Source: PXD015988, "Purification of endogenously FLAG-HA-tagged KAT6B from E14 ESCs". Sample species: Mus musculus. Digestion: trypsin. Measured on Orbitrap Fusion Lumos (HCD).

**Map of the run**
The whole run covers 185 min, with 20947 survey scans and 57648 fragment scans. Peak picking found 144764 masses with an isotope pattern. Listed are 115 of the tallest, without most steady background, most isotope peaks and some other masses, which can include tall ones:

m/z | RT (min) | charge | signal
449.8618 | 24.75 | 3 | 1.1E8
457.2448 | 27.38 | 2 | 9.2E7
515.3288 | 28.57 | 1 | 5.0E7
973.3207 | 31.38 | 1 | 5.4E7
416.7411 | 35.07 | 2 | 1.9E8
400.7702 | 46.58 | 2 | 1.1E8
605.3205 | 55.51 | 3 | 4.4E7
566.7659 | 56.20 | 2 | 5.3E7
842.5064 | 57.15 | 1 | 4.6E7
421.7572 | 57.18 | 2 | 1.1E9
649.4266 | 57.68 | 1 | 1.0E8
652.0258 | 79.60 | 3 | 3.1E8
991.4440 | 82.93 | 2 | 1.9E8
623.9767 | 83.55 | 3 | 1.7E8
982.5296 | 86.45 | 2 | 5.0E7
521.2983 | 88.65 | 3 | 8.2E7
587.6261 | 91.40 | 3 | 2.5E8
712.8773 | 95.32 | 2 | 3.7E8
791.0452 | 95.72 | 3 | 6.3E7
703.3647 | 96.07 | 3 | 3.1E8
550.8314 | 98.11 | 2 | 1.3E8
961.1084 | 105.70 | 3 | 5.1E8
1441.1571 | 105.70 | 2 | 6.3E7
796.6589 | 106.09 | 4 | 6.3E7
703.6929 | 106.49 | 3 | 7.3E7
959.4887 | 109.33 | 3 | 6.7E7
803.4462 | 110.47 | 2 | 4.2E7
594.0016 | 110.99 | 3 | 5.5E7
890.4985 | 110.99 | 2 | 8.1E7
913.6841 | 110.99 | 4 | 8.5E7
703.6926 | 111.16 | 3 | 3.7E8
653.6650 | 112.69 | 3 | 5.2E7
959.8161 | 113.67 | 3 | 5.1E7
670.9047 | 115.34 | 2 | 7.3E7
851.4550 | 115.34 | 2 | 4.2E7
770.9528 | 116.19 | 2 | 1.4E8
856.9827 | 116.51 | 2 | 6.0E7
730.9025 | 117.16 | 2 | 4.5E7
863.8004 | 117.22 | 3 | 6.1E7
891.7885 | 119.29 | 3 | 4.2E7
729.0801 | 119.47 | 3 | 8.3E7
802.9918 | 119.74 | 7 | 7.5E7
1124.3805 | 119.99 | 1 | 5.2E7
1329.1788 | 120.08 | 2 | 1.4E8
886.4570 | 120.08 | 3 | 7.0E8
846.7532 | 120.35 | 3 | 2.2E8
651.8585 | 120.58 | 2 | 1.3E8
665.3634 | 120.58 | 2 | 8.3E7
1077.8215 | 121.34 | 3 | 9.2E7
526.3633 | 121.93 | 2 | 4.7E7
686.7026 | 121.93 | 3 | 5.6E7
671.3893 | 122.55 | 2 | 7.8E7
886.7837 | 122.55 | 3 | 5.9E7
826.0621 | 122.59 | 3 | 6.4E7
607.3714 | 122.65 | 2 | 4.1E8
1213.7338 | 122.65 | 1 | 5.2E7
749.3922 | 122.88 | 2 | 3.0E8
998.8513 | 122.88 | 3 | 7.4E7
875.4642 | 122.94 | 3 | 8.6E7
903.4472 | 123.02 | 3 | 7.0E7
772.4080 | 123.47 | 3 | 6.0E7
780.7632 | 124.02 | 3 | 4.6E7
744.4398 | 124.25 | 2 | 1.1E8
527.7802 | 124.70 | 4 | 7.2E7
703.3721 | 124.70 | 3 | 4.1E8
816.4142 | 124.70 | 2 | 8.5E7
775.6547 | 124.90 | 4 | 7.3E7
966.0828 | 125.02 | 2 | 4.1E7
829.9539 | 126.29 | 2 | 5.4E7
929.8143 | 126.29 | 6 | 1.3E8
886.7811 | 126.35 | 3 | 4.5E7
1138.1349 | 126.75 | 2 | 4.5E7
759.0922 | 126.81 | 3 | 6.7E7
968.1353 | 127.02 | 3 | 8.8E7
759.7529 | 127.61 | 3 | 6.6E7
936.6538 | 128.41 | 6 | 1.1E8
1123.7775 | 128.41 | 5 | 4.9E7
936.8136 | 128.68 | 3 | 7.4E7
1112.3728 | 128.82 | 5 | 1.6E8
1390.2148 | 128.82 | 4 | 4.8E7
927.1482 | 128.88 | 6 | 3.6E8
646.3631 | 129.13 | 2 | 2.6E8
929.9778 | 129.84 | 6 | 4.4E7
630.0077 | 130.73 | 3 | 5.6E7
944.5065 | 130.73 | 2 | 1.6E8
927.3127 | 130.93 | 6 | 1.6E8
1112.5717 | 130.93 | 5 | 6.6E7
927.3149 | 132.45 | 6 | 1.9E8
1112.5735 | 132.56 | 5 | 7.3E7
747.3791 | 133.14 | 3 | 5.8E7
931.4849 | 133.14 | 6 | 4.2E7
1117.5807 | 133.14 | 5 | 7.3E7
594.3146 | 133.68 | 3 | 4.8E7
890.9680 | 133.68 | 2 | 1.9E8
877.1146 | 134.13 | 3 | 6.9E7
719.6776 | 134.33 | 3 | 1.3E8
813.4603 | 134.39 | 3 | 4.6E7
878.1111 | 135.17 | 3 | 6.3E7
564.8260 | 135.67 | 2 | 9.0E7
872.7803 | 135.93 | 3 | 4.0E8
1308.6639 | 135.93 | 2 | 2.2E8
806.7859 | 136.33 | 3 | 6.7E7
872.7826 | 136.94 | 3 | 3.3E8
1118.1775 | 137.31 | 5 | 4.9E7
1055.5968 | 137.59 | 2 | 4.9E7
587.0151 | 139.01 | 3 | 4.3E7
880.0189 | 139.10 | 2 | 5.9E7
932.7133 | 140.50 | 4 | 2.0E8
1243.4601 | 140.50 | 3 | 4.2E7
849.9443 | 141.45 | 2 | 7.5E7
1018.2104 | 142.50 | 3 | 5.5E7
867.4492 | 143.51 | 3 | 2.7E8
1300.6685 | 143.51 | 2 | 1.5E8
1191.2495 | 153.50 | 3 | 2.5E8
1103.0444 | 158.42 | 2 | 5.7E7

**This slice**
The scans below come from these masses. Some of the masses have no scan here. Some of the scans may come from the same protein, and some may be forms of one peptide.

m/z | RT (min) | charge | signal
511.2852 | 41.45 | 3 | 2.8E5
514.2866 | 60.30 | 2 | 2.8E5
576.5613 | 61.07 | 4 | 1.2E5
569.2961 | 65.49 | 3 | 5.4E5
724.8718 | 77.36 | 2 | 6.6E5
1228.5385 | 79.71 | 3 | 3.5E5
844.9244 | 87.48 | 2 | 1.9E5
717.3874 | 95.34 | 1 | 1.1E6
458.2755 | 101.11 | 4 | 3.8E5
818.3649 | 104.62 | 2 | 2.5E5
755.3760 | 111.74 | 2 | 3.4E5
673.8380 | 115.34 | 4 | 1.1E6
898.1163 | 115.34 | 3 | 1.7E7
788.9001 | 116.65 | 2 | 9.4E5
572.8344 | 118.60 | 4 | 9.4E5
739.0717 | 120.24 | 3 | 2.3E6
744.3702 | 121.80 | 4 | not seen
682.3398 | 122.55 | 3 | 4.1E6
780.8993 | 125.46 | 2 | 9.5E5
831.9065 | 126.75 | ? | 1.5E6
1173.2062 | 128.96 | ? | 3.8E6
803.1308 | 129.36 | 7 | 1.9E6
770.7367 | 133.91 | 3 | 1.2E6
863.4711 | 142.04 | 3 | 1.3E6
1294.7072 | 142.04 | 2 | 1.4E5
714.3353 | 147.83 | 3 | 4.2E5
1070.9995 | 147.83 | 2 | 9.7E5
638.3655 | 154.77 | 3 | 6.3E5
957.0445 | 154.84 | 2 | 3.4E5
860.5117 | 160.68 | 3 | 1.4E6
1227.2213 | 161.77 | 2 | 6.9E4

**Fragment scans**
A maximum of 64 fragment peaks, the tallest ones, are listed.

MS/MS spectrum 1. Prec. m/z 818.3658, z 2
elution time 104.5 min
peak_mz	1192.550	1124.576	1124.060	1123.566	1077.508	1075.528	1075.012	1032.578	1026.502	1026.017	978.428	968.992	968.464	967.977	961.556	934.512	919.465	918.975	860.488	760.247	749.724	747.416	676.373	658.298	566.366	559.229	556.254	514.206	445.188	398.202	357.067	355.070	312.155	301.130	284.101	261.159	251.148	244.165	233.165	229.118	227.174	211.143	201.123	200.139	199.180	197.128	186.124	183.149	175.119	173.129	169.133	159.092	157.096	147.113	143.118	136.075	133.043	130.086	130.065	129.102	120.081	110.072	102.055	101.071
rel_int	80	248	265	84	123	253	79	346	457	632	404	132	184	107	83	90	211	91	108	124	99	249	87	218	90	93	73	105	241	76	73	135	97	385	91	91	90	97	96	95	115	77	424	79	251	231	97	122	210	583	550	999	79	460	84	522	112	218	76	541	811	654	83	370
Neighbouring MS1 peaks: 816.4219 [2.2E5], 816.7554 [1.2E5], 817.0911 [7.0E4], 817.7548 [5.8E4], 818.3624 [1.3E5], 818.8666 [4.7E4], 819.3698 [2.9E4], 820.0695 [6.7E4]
Fragment assignments:
147.113	y1
978.428	y7
1077.508	y8
445.188	b3
559.229	b4
658.298	b5
129.102	y1-H2O
130.086	y1-NH3
101.071	Imm-Q
102.055	Imm-E
110.072	Imm-H
120.081	Imm-F
133.043	Imm-C(cam)
136.075	Imm-Y
159.092	Imm-W
First choice: [Gln->pyro-Glu]-QFWNVC[Carbamidomethyl]YEHLEK
ID confidence: 0.90
Protein: Small subunit processome component 20 homolog (Utp20, Q5XG71)

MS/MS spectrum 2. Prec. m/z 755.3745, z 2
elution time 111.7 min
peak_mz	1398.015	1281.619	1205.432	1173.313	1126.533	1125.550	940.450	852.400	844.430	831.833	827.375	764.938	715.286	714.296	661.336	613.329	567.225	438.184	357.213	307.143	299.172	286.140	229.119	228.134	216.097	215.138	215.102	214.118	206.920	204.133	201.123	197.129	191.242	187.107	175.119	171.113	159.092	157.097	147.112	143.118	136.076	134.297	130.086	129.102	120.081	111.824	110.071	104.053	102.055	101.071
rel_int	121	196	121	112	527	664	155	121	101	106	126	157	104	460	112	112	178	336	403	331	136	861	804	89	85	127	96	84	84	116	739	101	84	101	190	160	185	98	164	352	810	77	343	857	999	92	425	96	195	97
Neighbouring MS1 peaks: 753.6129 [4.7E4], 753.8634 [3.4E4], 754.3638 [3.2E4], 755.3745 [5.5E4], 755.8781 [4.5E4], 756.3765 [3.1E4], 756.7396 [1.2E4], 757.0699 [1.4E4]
Fragment assignments:
147.112	y1
307.143	y2
438.184	y3
567.225	y4
714.296	y5
827.375	y6
940.450	y7
1125.550	y9
1281.619	y11
229.119	b2
286.140	b3
129.102	y1-H2O
130.086	y1-NH3
201.123	a2
157.097	internal-GV
214.118	internal-GVG
299.172	internal-GQL
101.071	Imm-Q
102.055	Imm-E
104.053	Imm-M
120.081	Imm-F
First choice: VEGVGQLLFEMC[Carbamidomethyl]K
ID confidence: 0.99
Protein: Small subunit processome component 20 homolog (Utp20, Q5XG71)

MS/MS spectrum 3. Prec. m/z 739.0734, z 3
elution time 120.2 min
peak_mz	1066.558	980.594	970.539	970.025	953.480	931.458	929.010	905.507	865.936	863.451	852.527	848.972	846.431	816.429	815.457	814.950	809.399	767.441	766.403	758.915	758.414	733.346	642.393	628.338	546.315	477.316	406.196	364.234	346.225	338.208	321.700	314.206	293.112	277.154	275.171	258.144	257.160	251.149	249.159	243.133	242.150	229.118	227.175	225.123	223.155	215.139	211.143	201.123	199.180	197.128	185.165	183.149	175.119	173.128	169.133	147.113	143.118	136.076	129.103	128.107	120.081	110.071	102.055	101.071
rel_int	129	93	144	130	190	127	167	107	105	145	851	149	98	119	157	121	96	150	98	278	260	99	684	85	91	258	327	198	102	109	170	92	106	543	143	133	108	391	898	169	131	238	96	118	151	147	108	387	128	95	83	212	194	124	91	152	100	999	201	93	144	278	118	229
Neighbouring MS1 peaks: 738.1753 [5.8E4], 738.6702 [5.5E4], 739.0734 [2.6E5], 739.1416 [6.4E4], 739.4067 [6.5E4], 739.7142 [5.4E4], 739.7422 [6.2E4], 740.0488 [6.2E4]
Fragment assignments:
147.113	y1
275.171	y2
953.480	y8
1066.558	y9
767.441	y13^2+
848.972	y14^2+
905.507	y15^2+
277.154	b2
406.196	b3
129.103	y1-H2O
257.160	y2-H2O
258.144	y2-NH3
249.159	a2
364.234	internal-LLH
477.316	internal-LLLH
101.071	Imm-Q
102.055	Imm-E
110.071	Imm-H
136.076	Imm-Y
First choice: LYELYLQLLLHQDQAVQK
ID confidence: 0.99
Protein: Small subunit processome component 20 homolog (Utp20, Q5XG71)

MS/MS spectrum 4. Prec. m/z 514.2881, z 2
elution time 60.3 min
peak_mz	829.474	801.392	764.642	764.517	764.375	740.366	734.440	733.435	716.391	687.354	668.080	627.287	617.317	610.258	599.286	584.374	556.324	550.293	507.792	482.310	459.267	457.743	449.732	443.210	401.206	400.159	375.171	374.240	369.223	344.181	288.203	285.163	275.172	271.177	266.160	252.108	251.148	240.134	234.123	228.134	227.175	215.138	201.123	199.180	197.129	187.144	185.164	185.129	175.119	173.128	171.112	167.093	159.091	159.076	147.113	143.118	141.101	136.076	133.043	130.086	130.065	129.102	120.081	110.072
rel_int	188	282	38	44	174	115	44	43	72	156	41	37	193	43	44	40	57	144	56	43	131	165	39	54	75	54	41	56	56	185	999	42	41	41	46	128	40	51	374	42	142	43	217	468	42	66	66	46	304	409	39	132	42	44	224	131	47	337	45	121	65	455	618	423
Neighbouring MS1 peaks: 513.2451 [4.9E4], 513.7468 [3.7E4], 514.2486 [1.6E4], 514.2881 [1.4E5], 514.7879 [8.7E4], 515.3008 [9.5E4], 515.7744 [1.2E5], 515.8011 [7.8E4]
Fragment assignments:
175.119	y1
288.203	y2
550.293	y4
687.354	y5
344.181	y5^2+
801.392	y6
401.206	y6^2+
457.743	y7^2+
227.175	b2
740.366	b6
271.177	y2-NH3
199.180	a2
228.134	internal-LN
252.108	internal-NH
400.159	internal-HFD
110.072	Imm-H
120.081	Imm-F
First choice: ILNHFDIR
ID confidence: 0.99
Protein: Small subunit processome component 20 homolog (Utp20, Q5XG71)

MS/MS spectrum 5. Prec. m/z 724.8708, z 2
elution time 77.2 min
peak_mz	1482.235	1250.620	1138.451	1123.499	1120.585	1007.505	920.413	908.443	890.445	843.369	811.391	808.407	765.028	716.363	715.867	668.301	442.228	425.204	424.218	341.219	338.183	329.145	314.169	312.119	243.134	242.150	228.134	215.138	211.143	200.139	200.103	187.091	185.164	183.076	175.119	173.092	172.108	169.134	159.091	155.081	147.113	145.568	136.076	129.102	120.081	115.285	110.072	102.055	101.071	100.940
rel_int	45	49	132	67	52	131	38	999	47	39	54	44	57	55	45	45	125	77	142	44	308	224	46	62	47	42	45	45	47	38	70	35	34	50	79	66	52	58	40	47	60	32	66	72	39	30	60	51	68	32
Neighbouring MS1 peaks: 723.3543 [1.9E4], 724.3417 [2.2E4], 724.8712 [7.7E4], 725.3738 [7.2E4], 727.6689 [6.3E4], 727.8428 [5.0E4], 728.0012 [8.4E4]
Fragment assignments:
175.119	y1
338.183	y2
811.391	y7
908.443	y8
1007.505	y9
1120.585	y10
200.103	b2
329.145	b3
442.228	b4
890.445	y8-H2O
183.076	b2-NH3
312.119	b3-NH3
424.218	b4-H2O
425.204	b4-NH3
101.071	a1
172.108	a2
715.867	p-H2O^2+
716.363	p-NH3^2+
155.081	internal-AT-H2O
173.092	internal-AT
215.138	internal-EL-CO
243.134	internal-EL
314.169	internal-AEL
102.055	Imm-E
136.076	Imm-Y
First choice: QAELVPATVSDYR
ID confidence: 0.99
Protein: Small subunit processome component 20 homolog (Utp20, Q5XG71)

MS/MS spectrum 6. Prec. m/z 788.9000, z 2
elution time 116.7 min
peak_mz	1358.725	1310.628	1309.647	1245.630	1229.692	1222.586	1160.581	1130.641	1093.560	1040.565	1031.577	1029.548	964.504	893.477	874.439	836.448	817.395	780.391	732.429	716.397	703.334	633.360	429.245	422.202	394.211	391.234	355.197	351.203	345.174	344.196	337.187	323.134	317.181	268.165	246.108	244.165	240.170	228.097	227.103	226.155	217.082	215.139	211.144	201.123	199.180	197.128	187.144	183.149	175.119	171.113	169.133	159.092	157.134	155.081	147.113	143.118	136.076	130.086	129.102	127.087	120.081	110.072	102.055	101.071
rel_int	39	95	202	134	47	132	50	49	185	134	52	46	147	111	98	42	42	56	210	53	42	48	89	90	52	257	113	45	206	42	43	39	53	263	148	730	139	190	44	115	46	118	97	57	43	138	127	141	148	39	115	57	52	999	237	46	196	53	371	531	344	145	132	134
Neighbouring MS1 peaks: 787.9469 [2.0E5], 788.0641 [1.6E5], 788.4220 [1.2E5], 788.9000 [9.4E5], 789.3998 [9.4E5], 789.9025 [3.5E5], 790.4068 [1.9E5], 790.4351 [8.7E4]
Fragment assignments:
147.113	y1
244.165	y2
391.234	y3
633.360	y5
780.391	y6
893.477	y7
964.504	y8
1093.560	y9
1309.647	y11
155.081	b2
268.165	b3
355.197	b4
129.102	y1-H2O
130.086	y1-NH3
226.155	y2-H2O
716.397	y6-CH4SO
1245.630	y11-CH4SO
1358.725	y12-CH4SO
337.187	b4-H2O
127.087	a2
240.170	a3
183.149	internal-PL-CO
201.123	internal-LS
211.144	internal-PL
217.082	internal-SE
102.055	Imm-E
120.081	Imm-F
First choice: GPLSEEALM[Oxidation]ELFPK
ID confidence: 0.99
Protein: Small subunit processome component 20 homolog (Utp20, Q5XG71)
Probably co-isolated: SSAVVVDAIPVFLEK (2+, m/z 787.44): b3 246.108, b4 345.174, y6 732.429, y9 1031.577, y10 1130.641

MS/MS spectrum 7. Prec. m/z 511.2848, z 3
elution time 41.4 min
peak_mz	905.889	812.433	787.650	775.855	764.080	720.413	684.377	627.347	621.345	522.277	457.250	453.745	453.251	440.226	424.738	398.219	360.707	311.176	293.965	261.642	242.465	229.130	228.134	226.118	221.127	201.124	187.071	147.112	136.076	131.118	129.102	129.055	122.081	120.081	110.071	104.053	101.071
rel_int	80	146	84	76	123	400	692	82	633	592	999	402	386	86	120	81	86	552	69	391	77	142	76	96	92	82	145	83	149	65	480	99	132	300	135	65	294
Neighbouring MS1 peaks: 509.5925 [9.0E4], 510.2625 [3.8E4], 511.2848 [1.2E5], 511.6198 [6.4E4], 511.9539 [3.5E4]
Fragment assignments:
457.250	y4
229.130	y4^2+
684.377	y7
812.433	y8
522.277	b4
261.642	b4^2+
621.345	b5
311.176	b5^2+
720.413	b6
360.707	b6^2+
424.738	b7^2+
453.251	b8^2+
440.226	y4-NH3
226.118	internal-PQ
228.134	internal-VQ
101.071	Imm-Q
110.071	Imm-H
First choice: LRHDVVQGAVPQGR
ID confidence: 0.90
Protein: Small subunit processome component 20 homolog (Utp20, Q5XG71)

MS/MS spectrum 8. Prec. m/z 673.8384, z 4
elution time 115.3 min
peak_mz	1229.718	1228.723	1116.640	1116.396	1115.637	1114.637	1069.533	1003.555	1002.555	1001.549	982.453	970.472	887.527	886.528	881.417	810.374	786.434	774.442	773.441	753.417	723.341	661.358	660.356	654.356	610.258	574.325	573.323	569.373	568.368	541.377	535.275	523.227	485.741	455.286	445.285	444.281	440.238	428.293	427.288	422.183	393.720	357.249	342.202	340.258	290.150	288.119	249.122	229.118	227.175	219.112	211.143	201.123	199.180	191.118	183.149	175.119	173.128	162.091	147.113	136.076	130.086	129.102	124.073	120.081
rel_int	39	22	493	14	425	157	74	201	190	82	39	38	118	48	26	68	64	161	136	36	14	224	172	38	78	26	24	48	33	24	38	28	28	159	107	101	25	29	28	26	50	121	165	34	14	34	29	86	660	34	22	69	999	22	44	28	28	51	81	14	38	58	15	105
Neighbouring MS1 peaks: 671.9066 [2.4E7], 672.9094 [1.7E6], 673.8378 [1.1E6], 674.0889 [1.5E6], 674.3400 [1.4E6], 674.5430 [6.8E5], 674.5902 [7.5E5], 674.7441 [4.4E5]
Fragment assignments:
175.119	y1
422.183	y3
523.227	y4
610.258	y5
723.341	y6
810.374	y7
881.417	y8
982.453	y9
654.356	b6
753.417	b7
970.472	b9
485.741	b9^2+
1069.533	b10
535.275	b10^2+
First choice: ITRPADVC[Carbamidomethyl]GVLSEALQTASLSTSC[Carbamidomethyl]R
ID confidence: 0.90
Protein: Small subunit processome component 20 homolog (Utp20, Q5XG71)

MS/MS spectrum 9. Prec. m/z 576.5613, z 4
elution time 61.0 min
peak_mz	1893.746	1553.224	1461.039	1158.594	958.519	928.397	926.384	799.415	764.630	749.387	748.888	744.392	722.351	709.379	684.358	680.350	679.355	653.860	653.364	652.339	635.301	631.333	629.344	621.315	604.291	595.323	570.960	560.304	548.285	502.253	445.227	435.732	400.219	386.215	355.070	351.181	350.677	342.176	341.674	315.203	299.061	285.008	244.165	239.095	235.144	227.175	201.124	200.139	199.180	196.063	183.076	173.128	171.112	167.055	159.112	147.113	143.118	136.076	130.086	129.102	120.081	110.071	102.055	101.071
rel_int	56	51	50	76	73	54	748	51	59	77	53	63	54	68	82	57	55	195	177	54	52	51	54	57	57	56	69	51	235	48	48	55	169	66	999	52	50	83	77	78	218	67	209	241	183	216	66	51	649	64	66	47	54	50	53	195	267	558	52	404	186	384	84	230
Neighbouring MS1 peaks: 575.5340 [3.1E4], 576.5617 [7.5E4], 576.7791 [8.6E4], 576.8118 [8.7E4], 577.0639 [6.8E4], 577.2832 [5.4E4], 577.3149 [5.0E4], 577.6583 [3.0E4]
Fragment assignments:
147.113	y1
244.165	y2
958.519	y9
653.364	y12^2+
171.112	b2
445.227	b4
502.253	b5
350.677	b7^2+
799.415	b8
400.219	b8^2+
435.732	b9^2+
548.285	b11^2+
129.102	y1-H2O
130.086	y1-NH3
744.392	y14-NH3^2+
341.674	b7-H2O^2+
143.118	a2
101.071	Imm-Q
110.071	Imm-H
653.860	y12^2+ iso1
First choice: GIHHGPTVAQPIHLDSAQLSPK
ID confidence: 0.99
Protein: Kinetochore protein Spc24 (Spc24, Q9D083)

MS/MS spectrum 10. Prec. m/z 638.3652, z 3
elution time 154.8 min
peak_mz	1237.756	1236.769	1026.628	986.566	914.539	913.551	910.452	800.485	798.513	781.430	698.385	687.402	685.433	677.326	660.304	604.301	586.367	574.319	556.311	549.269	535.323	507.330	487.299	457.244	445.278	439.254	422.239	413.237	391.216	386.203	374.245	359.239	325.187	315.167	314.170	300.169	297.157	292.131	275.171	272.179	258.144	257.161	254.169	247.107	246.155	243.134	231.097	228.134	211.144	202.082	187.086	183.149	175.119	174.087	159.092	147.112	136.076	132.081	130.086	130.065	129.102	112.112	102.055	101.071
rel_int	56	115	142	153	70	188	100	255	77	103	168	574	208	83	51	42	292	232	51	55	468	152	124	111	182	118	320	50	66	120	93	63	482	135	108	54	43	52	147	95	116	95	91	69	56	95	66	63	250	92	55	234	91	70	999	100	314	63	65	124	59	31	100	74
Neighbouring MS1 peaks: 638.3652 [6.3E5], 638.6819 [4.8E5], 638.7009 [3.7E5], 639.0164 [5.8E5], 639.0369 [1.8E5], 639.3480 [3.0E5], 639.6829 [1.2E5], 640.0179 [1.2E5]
Fragment assignments:
175.119	y1
246.155	y2
359.239	y3
487.299	y4
586.367	y5
685.433	y6
798.513	y7
913.551	y8
1026.628	y9
1236.769	y11
202.082	b2
315.167	b3
386.203	b4
549.269	b5
677.326	b6
297.157	b3-H2O
660.304	b6-NH3
174.087	a2
439.254	internal-PLLD
101.071	Imm-Q
136.076	Imm-Y
First choice: NSLAYQPLLDLVVQLAR
ID confidence: 0.99
Protein: Small subunit processome component 20 homolog (Utp20, Q5XG71)

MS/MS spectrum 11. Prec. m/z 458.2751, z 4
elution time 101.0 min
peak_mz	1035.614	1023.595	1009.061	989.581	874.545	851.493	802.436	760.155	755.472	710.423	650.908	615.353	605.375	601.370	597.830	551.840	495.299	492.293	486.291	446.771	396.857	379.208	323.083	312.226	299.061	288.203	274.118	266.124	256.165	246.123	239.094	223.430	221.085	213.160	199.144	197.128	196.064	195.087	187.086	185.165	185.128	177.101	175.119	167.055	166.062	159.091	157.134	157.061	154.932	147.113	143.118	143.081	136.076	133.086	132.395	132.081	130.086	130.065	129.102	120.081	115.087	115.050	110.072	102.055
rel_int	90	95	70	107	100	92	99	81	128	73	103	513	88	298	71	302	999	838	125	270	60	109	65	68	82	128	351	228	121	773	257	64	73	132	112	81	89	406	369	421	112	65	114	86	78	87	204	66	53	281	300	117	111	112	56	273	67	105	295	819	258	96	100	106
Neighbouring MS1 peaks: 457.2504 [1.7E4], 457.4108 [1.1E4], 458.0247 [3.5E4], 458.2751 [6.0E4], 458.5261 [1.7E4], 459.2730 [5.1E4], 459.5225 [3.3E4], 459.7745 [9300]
Fragment assignments:
147.113	y1
486.291	y4
755.472	y6
446.771	y7^2+
989.581	y8
495.299	y8^2+
551.840	y9^2+
601.370	y10^2+
650.908	y11^2+
274.118	b2
129.102	y1-H2O
130.086	y1-NH3
246.123	a2
256.165	internal-AAL
312.226	internal-LVV
102.055	Imm-E
110.072	Imm-H
159.091	Imm-W
First choice: SWAALVVLPHLRPLEK via the M+1 peak
ID confidence: 0.99
Protein: Small subunit processome component 20 homolog (Utp20, Q5XG71)

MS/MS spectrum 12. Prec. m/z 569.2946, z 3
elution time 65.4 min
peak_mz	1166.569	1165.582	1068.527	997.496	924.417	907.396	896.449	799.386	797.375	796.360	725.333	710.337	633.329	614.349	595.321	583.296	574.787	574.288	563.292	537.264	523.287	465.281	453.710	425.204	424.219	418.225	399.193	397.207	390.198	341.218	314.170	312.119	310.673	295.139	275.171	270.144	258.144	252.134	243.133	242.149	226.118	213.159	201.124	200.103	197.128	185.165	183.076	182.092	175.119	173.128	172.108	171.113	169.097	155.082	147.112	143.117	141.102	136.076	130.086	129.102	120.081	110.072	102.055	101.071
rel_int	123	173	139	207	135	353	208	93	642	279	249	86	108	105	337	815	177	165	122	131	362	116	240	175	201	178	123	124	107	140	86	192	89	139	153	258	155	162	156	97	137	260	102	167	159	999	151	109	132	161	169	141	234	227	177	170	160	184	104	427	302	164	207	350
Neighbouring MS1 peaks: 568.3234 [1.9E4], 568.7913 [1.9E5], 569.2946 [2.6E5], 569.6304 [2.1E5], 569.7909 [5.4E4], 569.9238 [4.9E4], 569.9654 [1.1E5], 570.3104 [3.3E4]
Against scan 5, this peptide measures about 257.13 Da heavier. Shared peaks include that scan's b2. Moved by the same mass: scan 5's y2 to 595.321 (y4 here), y7 to 1068.527 (y9 here), y8 to 1165.582 (y10 here).
Fragment assignments:
147.112	y1
595.321	y4
710.337	y5
797.375	y6
399.193	y6^2+
896.449	y7
997.496	y8
1068.527	y9
1165.582	y10
583.296	y10^2+
200.103	b2
129.102	y1-H2O
130.086	y1-NH3
258.144	y2-H2O
574.288	y10-H2O^2+
574.787	y10-NH3^2+
182.092	b2-H2O
183.076	b2-NH3
312.119	b3-NH3
424.219	b4-H2O
425.204	b4-NH3
523.287	b5-H2O
101.071	a1
172.108	a2
563.292	p-H2O^3+
141.102	internal-PA-CO
169.097	internal-PA
173.128	internal-TV-CO
185.165	internal-LV-CO
197.128	internal-VP
201.124	internal-TV
213.159	internal-LV
243.133	internal-EL
252.134	internal-PAT-H2O
270.144	internal-PAT
314.170	internal-AEL
102.055	Imm-E
136.076	Imm-Y
First choice: QAELVPATVSDYREK
ID confidence: 0.99
Protein: Small subunit processome component 20 homolog (Utp20, Q5XG71)

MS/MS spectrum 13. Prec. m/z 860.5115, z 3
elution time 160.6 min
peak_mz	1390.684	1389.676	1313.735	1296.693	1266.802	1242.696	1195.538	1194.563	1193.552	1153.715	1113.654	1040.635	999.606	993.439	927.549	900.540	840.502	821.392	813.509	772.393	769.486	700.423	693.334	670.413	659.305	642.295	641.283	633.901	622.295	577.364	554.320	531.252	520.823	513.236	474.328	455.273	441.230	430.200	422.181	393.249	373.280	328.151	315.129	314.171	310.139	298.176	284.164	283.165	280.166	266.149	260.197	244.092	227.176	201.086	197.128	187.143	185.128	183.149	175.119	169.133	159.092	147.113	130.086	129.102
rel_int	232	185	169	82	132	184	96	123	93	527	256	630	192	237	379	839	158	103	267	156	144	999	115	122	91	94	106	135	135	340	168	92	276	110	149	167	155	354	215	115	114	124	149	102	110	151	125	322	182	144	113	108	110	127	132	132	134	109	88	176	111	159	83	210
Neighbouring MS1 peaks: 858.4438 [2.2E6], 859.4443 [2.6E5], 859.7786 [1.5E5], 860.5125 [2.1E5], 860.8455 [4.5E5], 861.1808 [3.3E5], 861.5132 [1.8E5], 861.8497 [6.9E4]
Fragment assignments:
147.113	y1
260.197	y2
373.280	y3
187.143	y3^2+
474.328	y4
700.423	y6
813.509	y7
900.540	y8
999.606	y9
1113.654	y10
1242.696	y11
1313.735	y12
670.413	b6
769.486	b7
927.549	b9
1040.635	b10
520.823	b10^2+
1153.715	b11
577.364	b11^2+
1266.802	b12
633.901	b12^2+
840.502	b16^2+
129.102	y1-H2O
130.086	y1-NH3
1296.693	y12-NH3
554.320	b5-NH3
455.273	b9-H2O^2+
185.128	internal-AL
201.086	internal-AE
227.176	internal-LL
244.092	internal-EN
280.166	internal-SLP-H2O
298.176	internal-SLP
310.139	internal-PET-H2O
314.171	internal-DVV
315.129	internal-AEN
328.151	internal-PET
First choice: KTLLDVVSALLLAENVSLPETLIK
ID confidence: 0.99
Protein: Small subunit processome component 20 homolog (Utp20, Q5XG71)

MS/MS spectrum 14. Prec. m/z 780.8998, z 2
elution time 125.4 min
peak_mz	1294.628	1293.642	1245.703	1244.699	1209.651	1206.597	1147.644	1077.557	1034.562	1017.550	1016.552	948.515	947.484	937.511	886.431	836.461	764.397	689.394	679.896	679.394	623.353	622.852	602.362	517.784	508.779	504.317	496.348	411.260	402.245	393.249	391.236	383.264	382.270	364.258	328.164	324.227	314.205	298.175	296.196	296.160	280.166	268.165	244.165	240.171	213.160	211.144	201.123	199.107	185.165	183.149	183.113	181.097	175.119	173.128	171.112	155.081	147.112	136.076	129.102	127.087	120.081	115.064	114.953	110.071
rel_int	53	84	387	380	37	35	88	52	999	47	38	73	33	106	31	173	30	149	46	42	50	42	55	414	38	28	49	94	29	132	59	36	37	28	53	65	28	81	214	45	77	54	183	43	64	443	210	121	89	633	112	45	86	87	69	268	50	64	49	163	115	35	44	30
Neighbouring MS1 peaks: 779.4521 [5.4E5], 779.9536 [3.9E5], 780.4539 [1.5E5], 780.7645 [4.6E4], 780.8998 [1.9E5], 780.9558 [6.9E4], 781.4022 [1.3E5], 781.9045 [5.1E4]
Relative to scan 6, this peptide measures about 16.00 Da lighter. The peaks in common include scan 6's b2, b3, y1, y2 and y3. Moved by the same mass: that scan's y6 to 764.397, y8 to 948.515, y9 to 1077.557, y11 to 1293.642.
Fragment assignments:
147.112	y1
244.165	y2
391.236	y3
504.317	y4
764.397	y6
948.515	y8
1077.557	y9
1206.597	y10
1293.642	y11
155.081	b2
268.165	b3
129.102	y1-H2O
127.087	a2
240.171	a3
120.081	Imm-F
First choice: GPLSEEALMELFPK
ID confidence: 0.99
Protein: Small subunit processome component 20 homolog (Utp20, Q5XG71)
Probably co-isolated: ISLPLPTFSSLNLR (2+, m/z 779.45): y1 175.119, b2 201.123, b3 314.205, y3 402.245, b4 411.260, y5 602.362, y6 689.394, y7 836.461, y8 937.511, y9 1034.562, y10 1147.644, y11 1244.699

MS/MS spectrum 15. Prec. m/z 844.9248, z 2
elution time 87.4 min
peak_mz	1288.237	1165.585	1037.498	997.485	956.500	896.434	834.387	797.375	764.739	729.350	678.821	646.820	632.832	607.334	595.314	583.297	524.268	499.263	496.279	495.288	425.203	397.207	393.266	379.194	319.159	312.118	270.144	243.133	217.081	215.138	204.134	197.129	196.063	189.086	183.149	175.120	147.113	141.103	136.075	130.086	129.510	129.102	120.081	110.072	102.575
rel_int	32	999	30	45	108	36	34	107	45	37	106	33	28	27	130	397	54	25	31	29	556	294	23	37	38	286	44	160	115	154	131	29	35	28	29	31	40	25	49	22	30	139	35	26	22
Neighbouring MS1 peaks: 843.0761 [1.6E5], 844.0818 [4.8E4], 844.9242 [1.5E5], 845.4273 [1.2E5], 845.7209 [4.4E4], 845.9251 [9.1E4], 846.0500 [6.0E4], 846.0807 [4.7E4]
Relative to scan 12, the neutral mass is about 17.03 Da lighter. Shared peaks include scan 12's y1, y4, y6, y7, y8, y10 and y10^2+.
Fragment assignments:
147.113	y1
595.314	y4
797.375	y6
896.434	y7
997.485	y8
1165.585	y10
583.297	y10^2+
632.832	y11^2+
312.118	b3
425.203	b4
524.268	b5
129.102	y1-H2O
130.086	y1-NH3
397.207	a4
496.279	a5
197.129	internal-VP
215.138	internal-EL-CO
243.133	internal-EL
270.144	internal-PAT
136.075	Imm-Y
First choice: [Gln->pyro-Glu]-QAELVPATVSDYREK
ID confidence: 0.99
Protein: Small subunit processome component 20 homolog (Utp20, Q5XG71)

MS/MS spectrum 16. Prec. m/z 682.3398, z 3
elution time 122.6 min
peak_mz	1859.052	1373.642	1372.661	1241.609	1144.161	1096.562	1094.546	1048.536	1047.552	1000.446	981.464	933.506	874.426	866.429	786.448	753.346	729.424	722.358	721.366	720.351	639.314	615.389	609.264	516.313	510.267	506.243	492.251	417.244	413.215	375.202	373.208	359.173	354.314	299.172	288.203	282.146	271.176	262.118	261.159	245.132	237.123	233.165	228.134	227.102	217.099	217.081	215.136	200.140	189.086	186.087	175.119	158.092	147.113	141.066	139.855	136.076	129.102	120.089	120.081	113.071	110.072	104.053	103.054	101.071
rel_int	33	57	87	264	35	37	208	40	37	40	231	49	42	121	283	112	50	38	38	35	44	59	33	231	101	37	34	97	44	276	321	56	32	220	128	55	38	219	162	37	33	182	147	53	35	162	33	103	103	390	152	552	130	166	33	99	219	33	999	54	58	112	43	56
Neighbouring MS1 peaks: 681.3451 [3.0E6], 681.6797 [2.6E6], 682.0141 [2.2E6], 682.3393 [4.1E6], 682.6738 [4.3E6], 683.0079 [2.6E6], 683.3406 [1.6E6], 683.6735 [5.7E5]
Fragment assignments:
147.113	y1
373.208	y3
510.267	y4
639.314	y5
753.346	y6
866.429	y7
981.464	y8
1094.546	y9
1241.609	y10
1372.661	y11
186.087	b2
299.172	b3
129.102	y1-H2O
282.146	b3-NH3
158.092	a2
271.176	a3
200.140	internal-NL-CO
227.102	internal-PE
228.134	internal-NL
233.165	internal-LF-CO
245.132	internal-LM
261.159	internal-LF
262.118	internal-FN
359.173	internal-NLM
375.202	internal-LFN
506.243	internal-FNLM
104.053	Imm-M
110.072	Imm-H
120.081	Imm-F
First choice: NALFNLMFLDLNEHPEK
ID confidence: 0.99
Protein: Small subunit processome component 20 homolog (Utp20, Q5XG71)

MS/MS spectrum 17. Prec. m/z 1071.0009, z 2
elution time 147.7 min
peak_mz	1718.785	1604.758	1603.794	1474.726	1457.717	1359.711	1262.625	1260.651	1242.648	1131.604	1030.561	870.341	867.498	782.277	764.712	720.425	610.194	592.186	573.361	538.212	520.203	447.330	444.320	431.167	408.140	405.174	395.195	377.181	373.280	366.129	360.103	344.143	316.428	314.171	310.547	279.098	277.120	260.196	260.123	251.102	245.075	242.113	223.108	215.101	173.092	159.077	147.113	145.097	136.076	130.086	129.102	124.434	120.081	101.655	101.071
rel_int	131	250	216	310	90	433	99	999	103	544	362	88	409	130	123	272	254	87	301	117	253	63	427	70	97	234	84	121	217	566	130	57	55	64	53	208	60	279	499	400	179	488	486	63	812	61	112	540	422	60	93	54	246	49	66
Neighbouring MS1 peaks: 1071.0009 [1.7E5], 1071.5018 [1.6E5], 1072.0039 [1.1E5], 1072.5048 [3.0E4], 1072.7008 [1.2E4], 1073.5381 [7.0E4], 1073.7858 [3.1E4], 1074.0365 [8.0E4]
Fragment assignments:
147.113	y1
260.196	y2
373.280	y3
444.320	y4
573.361	y5
720.425	y6
867.498	y7
1030.561	y8
1131.604	y9
1260.651	y10
1359.711	y11
1474.726	y12
1603.794	y13
1718.785	y14
173.092	b2
260.123	b3
538.212	b5
782.277	b7
129.102	y1-H2O
130.086	y1-NH3
1242.648	y10-H2O
1457.717	y12-NH3
242.113	b3-H2O
405.174	b4-H2O
520.203	b5-H2O
145.097	a2
159.077	internal-AS
215.101	internal-DV
223.108	internal-SY-CO
245.075	internal-DE
251.102	internal-SY
277.120	internal-FE
279.098	internal-YD
314.171	internal-EAL
344.143	internal-EDV
360.103	internal-DED
366.129	internal-SYD
408.140	internal-YDE
120.081	Imm-F
136.076	Imm-Y
First choice: TASYDEDVETYFFEALLK
ID confidence: 0.99
Protein: Small subunit processome component 20 homolog (Utp20, Q5XG71)

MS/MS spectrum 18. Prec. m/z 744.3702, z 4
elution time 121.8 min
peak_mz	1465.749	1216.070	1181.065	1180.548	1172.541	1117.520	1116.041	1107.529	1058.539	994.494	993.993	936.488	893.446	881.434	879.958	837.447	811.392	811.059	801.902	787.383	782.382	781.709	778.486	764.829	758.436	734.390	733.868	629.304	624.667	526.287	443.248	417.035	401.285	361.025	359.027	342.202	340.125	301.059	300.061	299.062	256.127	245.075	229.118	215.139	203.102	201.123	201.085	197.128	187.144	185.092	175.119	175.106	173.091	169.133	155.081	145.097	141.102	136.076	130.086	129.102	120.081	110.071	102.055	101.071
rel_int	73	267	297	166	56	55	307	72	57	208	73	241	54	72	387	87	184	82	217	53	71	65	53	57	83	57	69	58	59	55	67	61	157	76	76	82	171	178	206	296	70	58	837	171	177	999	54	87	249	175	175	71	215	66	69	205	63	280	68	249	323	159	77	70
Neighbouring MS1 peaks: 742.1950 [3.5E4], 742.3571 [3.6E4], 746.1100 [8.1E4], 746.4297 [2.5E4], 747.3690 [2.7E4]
Fragment assignments:
175.119	y1
401.285	y3
758.436	y6
1465.749	y12
801.902	y13^2+
879.958	y15^2+
936.488	y16^2+
624.667	y16^3+
993.993	y17^2+
1058.539	y18^2+
1116.041	y19^2+
1180.548	y20^2+
787.383	y20^3+
1216.070	y21^2+
811.059	y21^3+
229.118	b2
342.202	b3
443.248	b4
1107.529	y19-NH3^2+
526.287	b5-H2O
201.123	a2
145.097	internal-TA-CO
155.081	internal-TA-H2O
173.091	internal-TA
175.106	internal-TT-CO
185.092	internal-TT-H2O
187.144	internal-IT-CO
197.128	internal-IT-H2O
201.085	internal-AE
203.102	internal-TT
215.139	internal-IT
245.075	internal-ED
102.055	Imm-E
110.071	Imm-H
120.081	Imm-F
811.392	y21^3+ iso1
First choice: DIITTAEDEDLGVHFEESSKLEDLLR
ID confidence: 0.99
Protein: X-ray repair cross-complementing protein 6 (Xrcc6, P23475)

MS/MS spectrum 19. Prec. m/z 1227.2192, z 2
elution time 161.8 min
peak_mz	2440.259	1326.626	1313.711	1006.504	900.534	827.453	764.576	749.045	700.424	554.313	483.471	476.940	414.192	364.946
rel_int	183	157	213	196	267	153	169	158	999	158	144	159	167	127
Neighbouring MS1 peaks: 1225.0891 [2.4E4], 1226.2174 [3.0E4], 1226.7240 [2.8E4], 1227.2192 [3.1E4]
Fragment assignments:
700.424	y6
900.534	y8
1313.711	y12
First choice: TLLDVVSALLLAENVSLPETLIK via the M+2 peak
ID confidence: 0.60
Protein: Small subunit processome component 20 homolog (Utp20, Q5XG71), if the peptide is right

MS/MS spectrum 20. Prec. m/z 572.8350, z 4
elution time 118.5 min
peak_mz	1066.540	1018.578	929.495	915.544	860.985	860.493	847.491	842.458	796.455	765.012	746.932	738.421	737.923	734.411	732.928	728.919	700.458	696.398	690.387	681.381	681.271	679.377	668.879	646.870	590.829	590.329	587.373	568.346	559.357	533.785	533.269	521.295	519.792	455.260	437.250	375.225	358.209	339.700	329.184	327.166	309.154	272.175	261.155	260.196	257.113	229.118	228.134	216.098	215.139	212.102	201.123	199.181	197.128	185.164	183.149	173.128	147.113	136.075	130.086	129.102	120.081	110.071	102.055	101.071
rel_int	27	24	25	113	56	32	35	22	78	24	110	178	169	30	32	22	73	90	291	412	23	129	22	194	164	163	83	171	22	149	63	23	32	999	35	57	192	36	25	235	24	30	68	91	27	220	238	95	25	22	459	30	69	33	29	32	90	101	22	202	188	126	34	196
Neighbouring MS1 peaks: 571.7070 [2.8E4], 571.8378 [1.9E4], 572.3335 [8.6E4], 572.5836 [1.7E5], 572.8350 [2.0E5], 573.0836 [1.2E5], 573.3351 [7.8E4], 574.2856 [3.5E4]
Fragment assignments:
147.113	y1
261.155	y2
358.209	y3
455.260	y4
228.134	y4^2+
568.346	y5
696.398	y6
533.269	b4
533.785	b9^2+
590.329	b10^2+
646.870	b11^2+
690.387	b12^2+
746.932	b13^2+
796.455	b14^2+
860.493	b15^2+
129.102	y1-H2O
130.086	y1-NH3
437.250	y4-H2O
679.377	y6-NH3
681.381	b12-H2O^2+
737.923	b13-H2O^2+
738.421	b13-NH3^2+
173.128	internal-LS-CO
197.128	internal-PV
201.123	internal-LS
212.102	internal-PN
309.154	internal-PPN
101.071	Imm-Q
102.055	Imm-E
110.071	Imm-H
120.081	Imm-F
590.829	b10^2+ iso1
First choice: KEQFPVLSHLLSIVQLPPNK via the M+1 peak
ID confidence: 0.99
Protein: Small subunit processome component 20 homolog (Utp20, Q5XG71)

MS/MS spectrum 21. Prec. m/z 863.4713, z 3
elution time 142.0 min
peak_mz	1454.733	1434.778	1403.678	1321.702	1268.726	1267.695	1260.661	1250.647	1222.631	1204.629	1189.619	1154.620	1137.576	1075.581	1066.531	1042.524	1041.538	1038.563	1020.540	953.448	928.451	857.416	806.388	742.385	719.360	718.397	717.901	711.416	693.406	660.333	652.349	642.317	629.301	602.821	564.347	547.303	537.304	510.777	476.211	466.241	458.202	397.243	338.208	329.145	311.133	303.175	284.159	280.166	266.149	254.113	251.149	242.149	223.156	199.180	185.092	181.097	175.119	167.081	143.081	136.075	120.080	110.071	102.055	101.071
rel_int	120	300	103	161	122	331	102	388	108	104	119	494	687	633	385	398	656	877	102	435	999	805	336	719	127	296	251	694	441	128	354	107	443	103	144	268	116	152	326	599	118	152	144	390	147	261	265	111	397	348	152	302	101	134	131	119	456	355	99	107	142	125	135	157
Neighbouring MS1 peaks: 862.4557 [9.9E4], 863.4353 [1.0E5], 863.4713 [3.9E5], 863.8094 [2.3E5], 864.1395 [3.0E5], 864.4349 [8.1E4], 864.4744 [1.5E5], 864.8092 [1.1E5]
Fragment assignments:
175.119	y1
303.175	y2
466.241	y3
629.301	y4
742.385	y5
857.416	y6
928.451	y7
1041.538	y8
1154.620	y9
1267.695	y10
251.149	b2
564.347	b5
711.416	b6
1038.563	b9
1222.631	b11
1321.702	b12
1434.778	b13
717.901	b13^2+
1137.576	y9-NH3
718.397	y12-H2O^2+
693.406	b6-H2O
1020.540	b9-H2O
510.777	b9-H2O^2+
1204.629	b11-H2O
602.821	b11-H2O^2+
652.349	b12-H2O^2+
223.156	a2
167.081	internal-PS-H2O
185.092	internal-PS
266.149	internal-PSV-H2O
284.159	internal-PSV
397.243	internal-PSVL
101.071	Imm-Q
102.055	Imm-E
110.071	Imm-H
120.080	Imm-F
136.075	Imm-Y
First choice: HLVLTFPTEPSVLLLADLYYQR
ID confidence: 0.99
Protein: a variant or close relative of Small subunit processome component 20 homolog (Utp20, Q5XG71)

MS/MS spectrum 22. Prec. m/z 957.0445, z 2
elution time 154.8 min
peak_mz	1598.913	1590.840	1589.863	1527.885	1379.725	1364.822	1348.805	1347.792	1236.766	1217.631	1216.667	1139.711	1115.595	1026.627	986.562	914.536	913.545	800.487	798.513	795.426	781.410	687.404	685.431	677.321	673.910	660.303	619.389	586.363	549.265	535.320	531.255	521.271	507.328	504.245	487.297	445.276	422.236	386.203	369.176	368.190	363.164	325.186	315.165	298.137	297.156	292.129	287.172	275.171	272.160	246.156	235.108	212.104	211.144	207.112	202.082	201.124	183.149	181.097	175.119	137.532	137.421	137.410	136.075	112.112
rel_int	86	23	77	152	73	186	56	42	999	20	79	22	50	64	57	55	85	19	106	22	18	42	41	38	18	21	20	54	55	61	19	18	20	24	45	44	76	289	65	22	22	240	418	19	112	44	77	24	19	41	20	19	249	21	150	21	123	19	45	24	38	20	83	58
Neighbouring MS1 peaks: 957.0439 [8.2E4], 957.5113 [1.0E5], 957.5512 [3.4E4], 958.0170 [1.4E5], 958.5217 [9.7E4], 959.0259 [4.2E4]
Same neutral mass as scan 10, in a different charge state and at about the same time. Shared peaks include scan 10's y2, y4, y5, y6, y7, y8, y9 and y11.
Fragment assignments:
175.119	y1
246.156	y2
487.297	y4
586.363	y5
685.431	y6
798.513	y7
913.545	y8
1026.627	y9
1139.711	y10
1236.766	y11
1364.822	y12
1527.885	y13
1598.913	y14
202.082	b2
315.165	b3
386.203	b4
549.265	b5
677.321	b6
1347.792	y12-NH3
673.910	y12-H2O^2+
297.156	b3-H2O
298.137	b3-NH3
368.190	b4-H2O
369.176	b4-NH3
531.255	b5-H2O
660.303	b6-NH3
287.172	a3
521.271	a5
183.149	internal-PL-CO
201.124	internal-SL
207.112	internal-AY-CO
211.144	internal-PL
235.108	internal-AY
272.160	internal-SLA
292.129	internal-YQ
363.164	internal-AYQ
136.075	Imm-Y
1348.805	y12-NH3 iso1
First choice: NSLAYQPLLDLVVQLAR
ID confidence: 0.99
Protein: Small subunit processome component 20 homolog (Utp20, Q5XG71)

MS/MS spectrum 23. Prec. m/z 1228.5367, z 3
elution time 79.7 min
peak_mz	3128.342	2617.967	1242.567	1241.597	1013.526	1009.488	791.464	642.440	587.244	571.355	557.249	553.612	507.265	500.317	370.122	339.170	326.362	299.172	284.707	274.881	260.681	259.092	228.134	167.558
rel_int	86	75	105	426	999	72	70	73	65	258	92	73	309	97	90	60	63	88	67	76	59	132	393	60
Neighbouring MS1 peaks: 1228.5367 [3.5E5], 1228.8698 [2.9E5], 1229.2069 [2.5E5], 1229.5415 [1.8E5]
Fragment assignments:
500.317	y4
571.355	y5
1013.526	y9
507.265	y9^2+
228.134	b3
299.172	b4
557.249	b6
259.092	internal-EE
First choice: GAVAEEEEEEEPAAGEDEELEEEAVPTEDAPQKK
ID confidence: 0.60
Protein: Small subunit processome component 20 homolog (Utp20, Q5XG71), if the peptide is right

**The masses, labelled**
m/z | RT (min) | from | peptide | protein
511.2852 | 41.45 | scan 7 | LRHDVVQGAVPQGR | Utp20
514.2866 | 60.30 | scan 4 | ILNHFDIR | Utp20
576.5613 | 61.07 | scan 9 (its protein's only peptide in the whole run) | GIHHGPTVAQPIHLDSAQLSPK | Spc24 (rests on one peptide)
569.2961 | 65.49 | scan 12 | QAELVPATVSDYREK | Utp20
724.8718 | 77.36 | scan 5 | QAELVPATVSDYR | Utp20
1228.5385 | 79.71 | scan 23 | GAVAEEEEEEEPAAGEDEELEEEAVPTEDAPQKK (uncertain) | Utp20, if the peptide is right
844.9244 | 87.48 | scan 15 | [Gln->pyro-Glu]-QAELVPATVSDYREK | Utp20
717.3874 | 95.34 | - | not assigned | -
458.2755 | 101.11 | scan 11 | SWAALVVLPHLRPLEK via the M+1 peak | Utp20
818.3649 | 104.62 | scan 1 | [Gln->pyro-Glu]-QFWNVC[Carbamidomethyl]YEHLEK | Utp20
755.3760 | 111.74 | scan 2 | VEGVGQLLFEMC[Carbamidomethyl]K | Utp20
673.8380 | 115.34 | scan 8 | ITRPADVC[Carbamidomethyl]GVLSEALQTASLSTSC[Carbamidomethyl]R | Utp20
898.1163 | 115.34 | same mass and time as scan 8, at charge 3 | ITRPADVC[Carbamidomethyl]GVLSEALQTASLSTSC[Carbamidomethyl]R | Utp20
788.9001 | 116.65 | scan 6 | GPLSEEALM[Oxidation]ELFPK | Utp20
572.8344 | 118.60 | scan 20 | KEQFPVLSHLLSIVQLPPNK via the M+1 peak | Utp20
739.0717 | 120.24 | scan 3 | LYELYLQLLLHQDQAVQK | Utp20
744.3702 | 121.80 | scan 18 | DIITTAEDEDLGVHFEESSKLEDLLR | Xrcc6
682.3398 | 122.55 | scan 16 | NALFNLMFLDLNEHPEK | Utp20
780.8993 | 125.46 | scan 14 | GPLSEEALMELFPK | Utp20
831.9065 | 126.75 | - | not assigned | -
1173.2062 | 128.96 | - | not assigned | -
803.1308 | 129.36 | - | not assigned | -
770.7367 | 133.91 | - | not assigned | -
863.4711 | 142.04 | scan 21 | HLVLTFPTEPSVLLLADLYYQR | a variant or close relative of Utp20
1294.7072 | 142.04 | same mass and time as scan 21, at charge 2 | HLVLTFPTEPSVLLLADLYYQR | a variant or close relative of Utp20
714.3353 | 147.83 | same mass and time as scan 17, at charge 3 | TASYDEDVETYFFEALLK | Utp20
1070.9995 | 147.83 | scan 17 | TASYDEDVETYFFEALLK | Utp20
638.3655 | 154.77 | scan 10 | NSLAYQPLLDLVVQLAR | Utp20
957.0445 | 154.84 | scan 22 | NSLAYQPLLDLVVQLAR | Utp20
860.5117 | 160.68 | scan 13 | KTLLDVVSALLLAENVSLPETLIK | Utp20
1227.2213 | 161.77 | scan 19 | TLLDVVSALLLAENVSLPETLIK via the M+2 peak (uncertain) | Utp20, if the peptide is right

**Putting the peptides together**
- Scans 1, 2, 3, 4, 5, 6, 7, 8, 10, 11, 12, 13, 14, 15, 16, 17, 20, 21 and 22: 16 peptides of Small subunit processome component 20 homolog (Utp20, Q5XG71) or of its close relatives. Scans 19 and 23 may belong here too.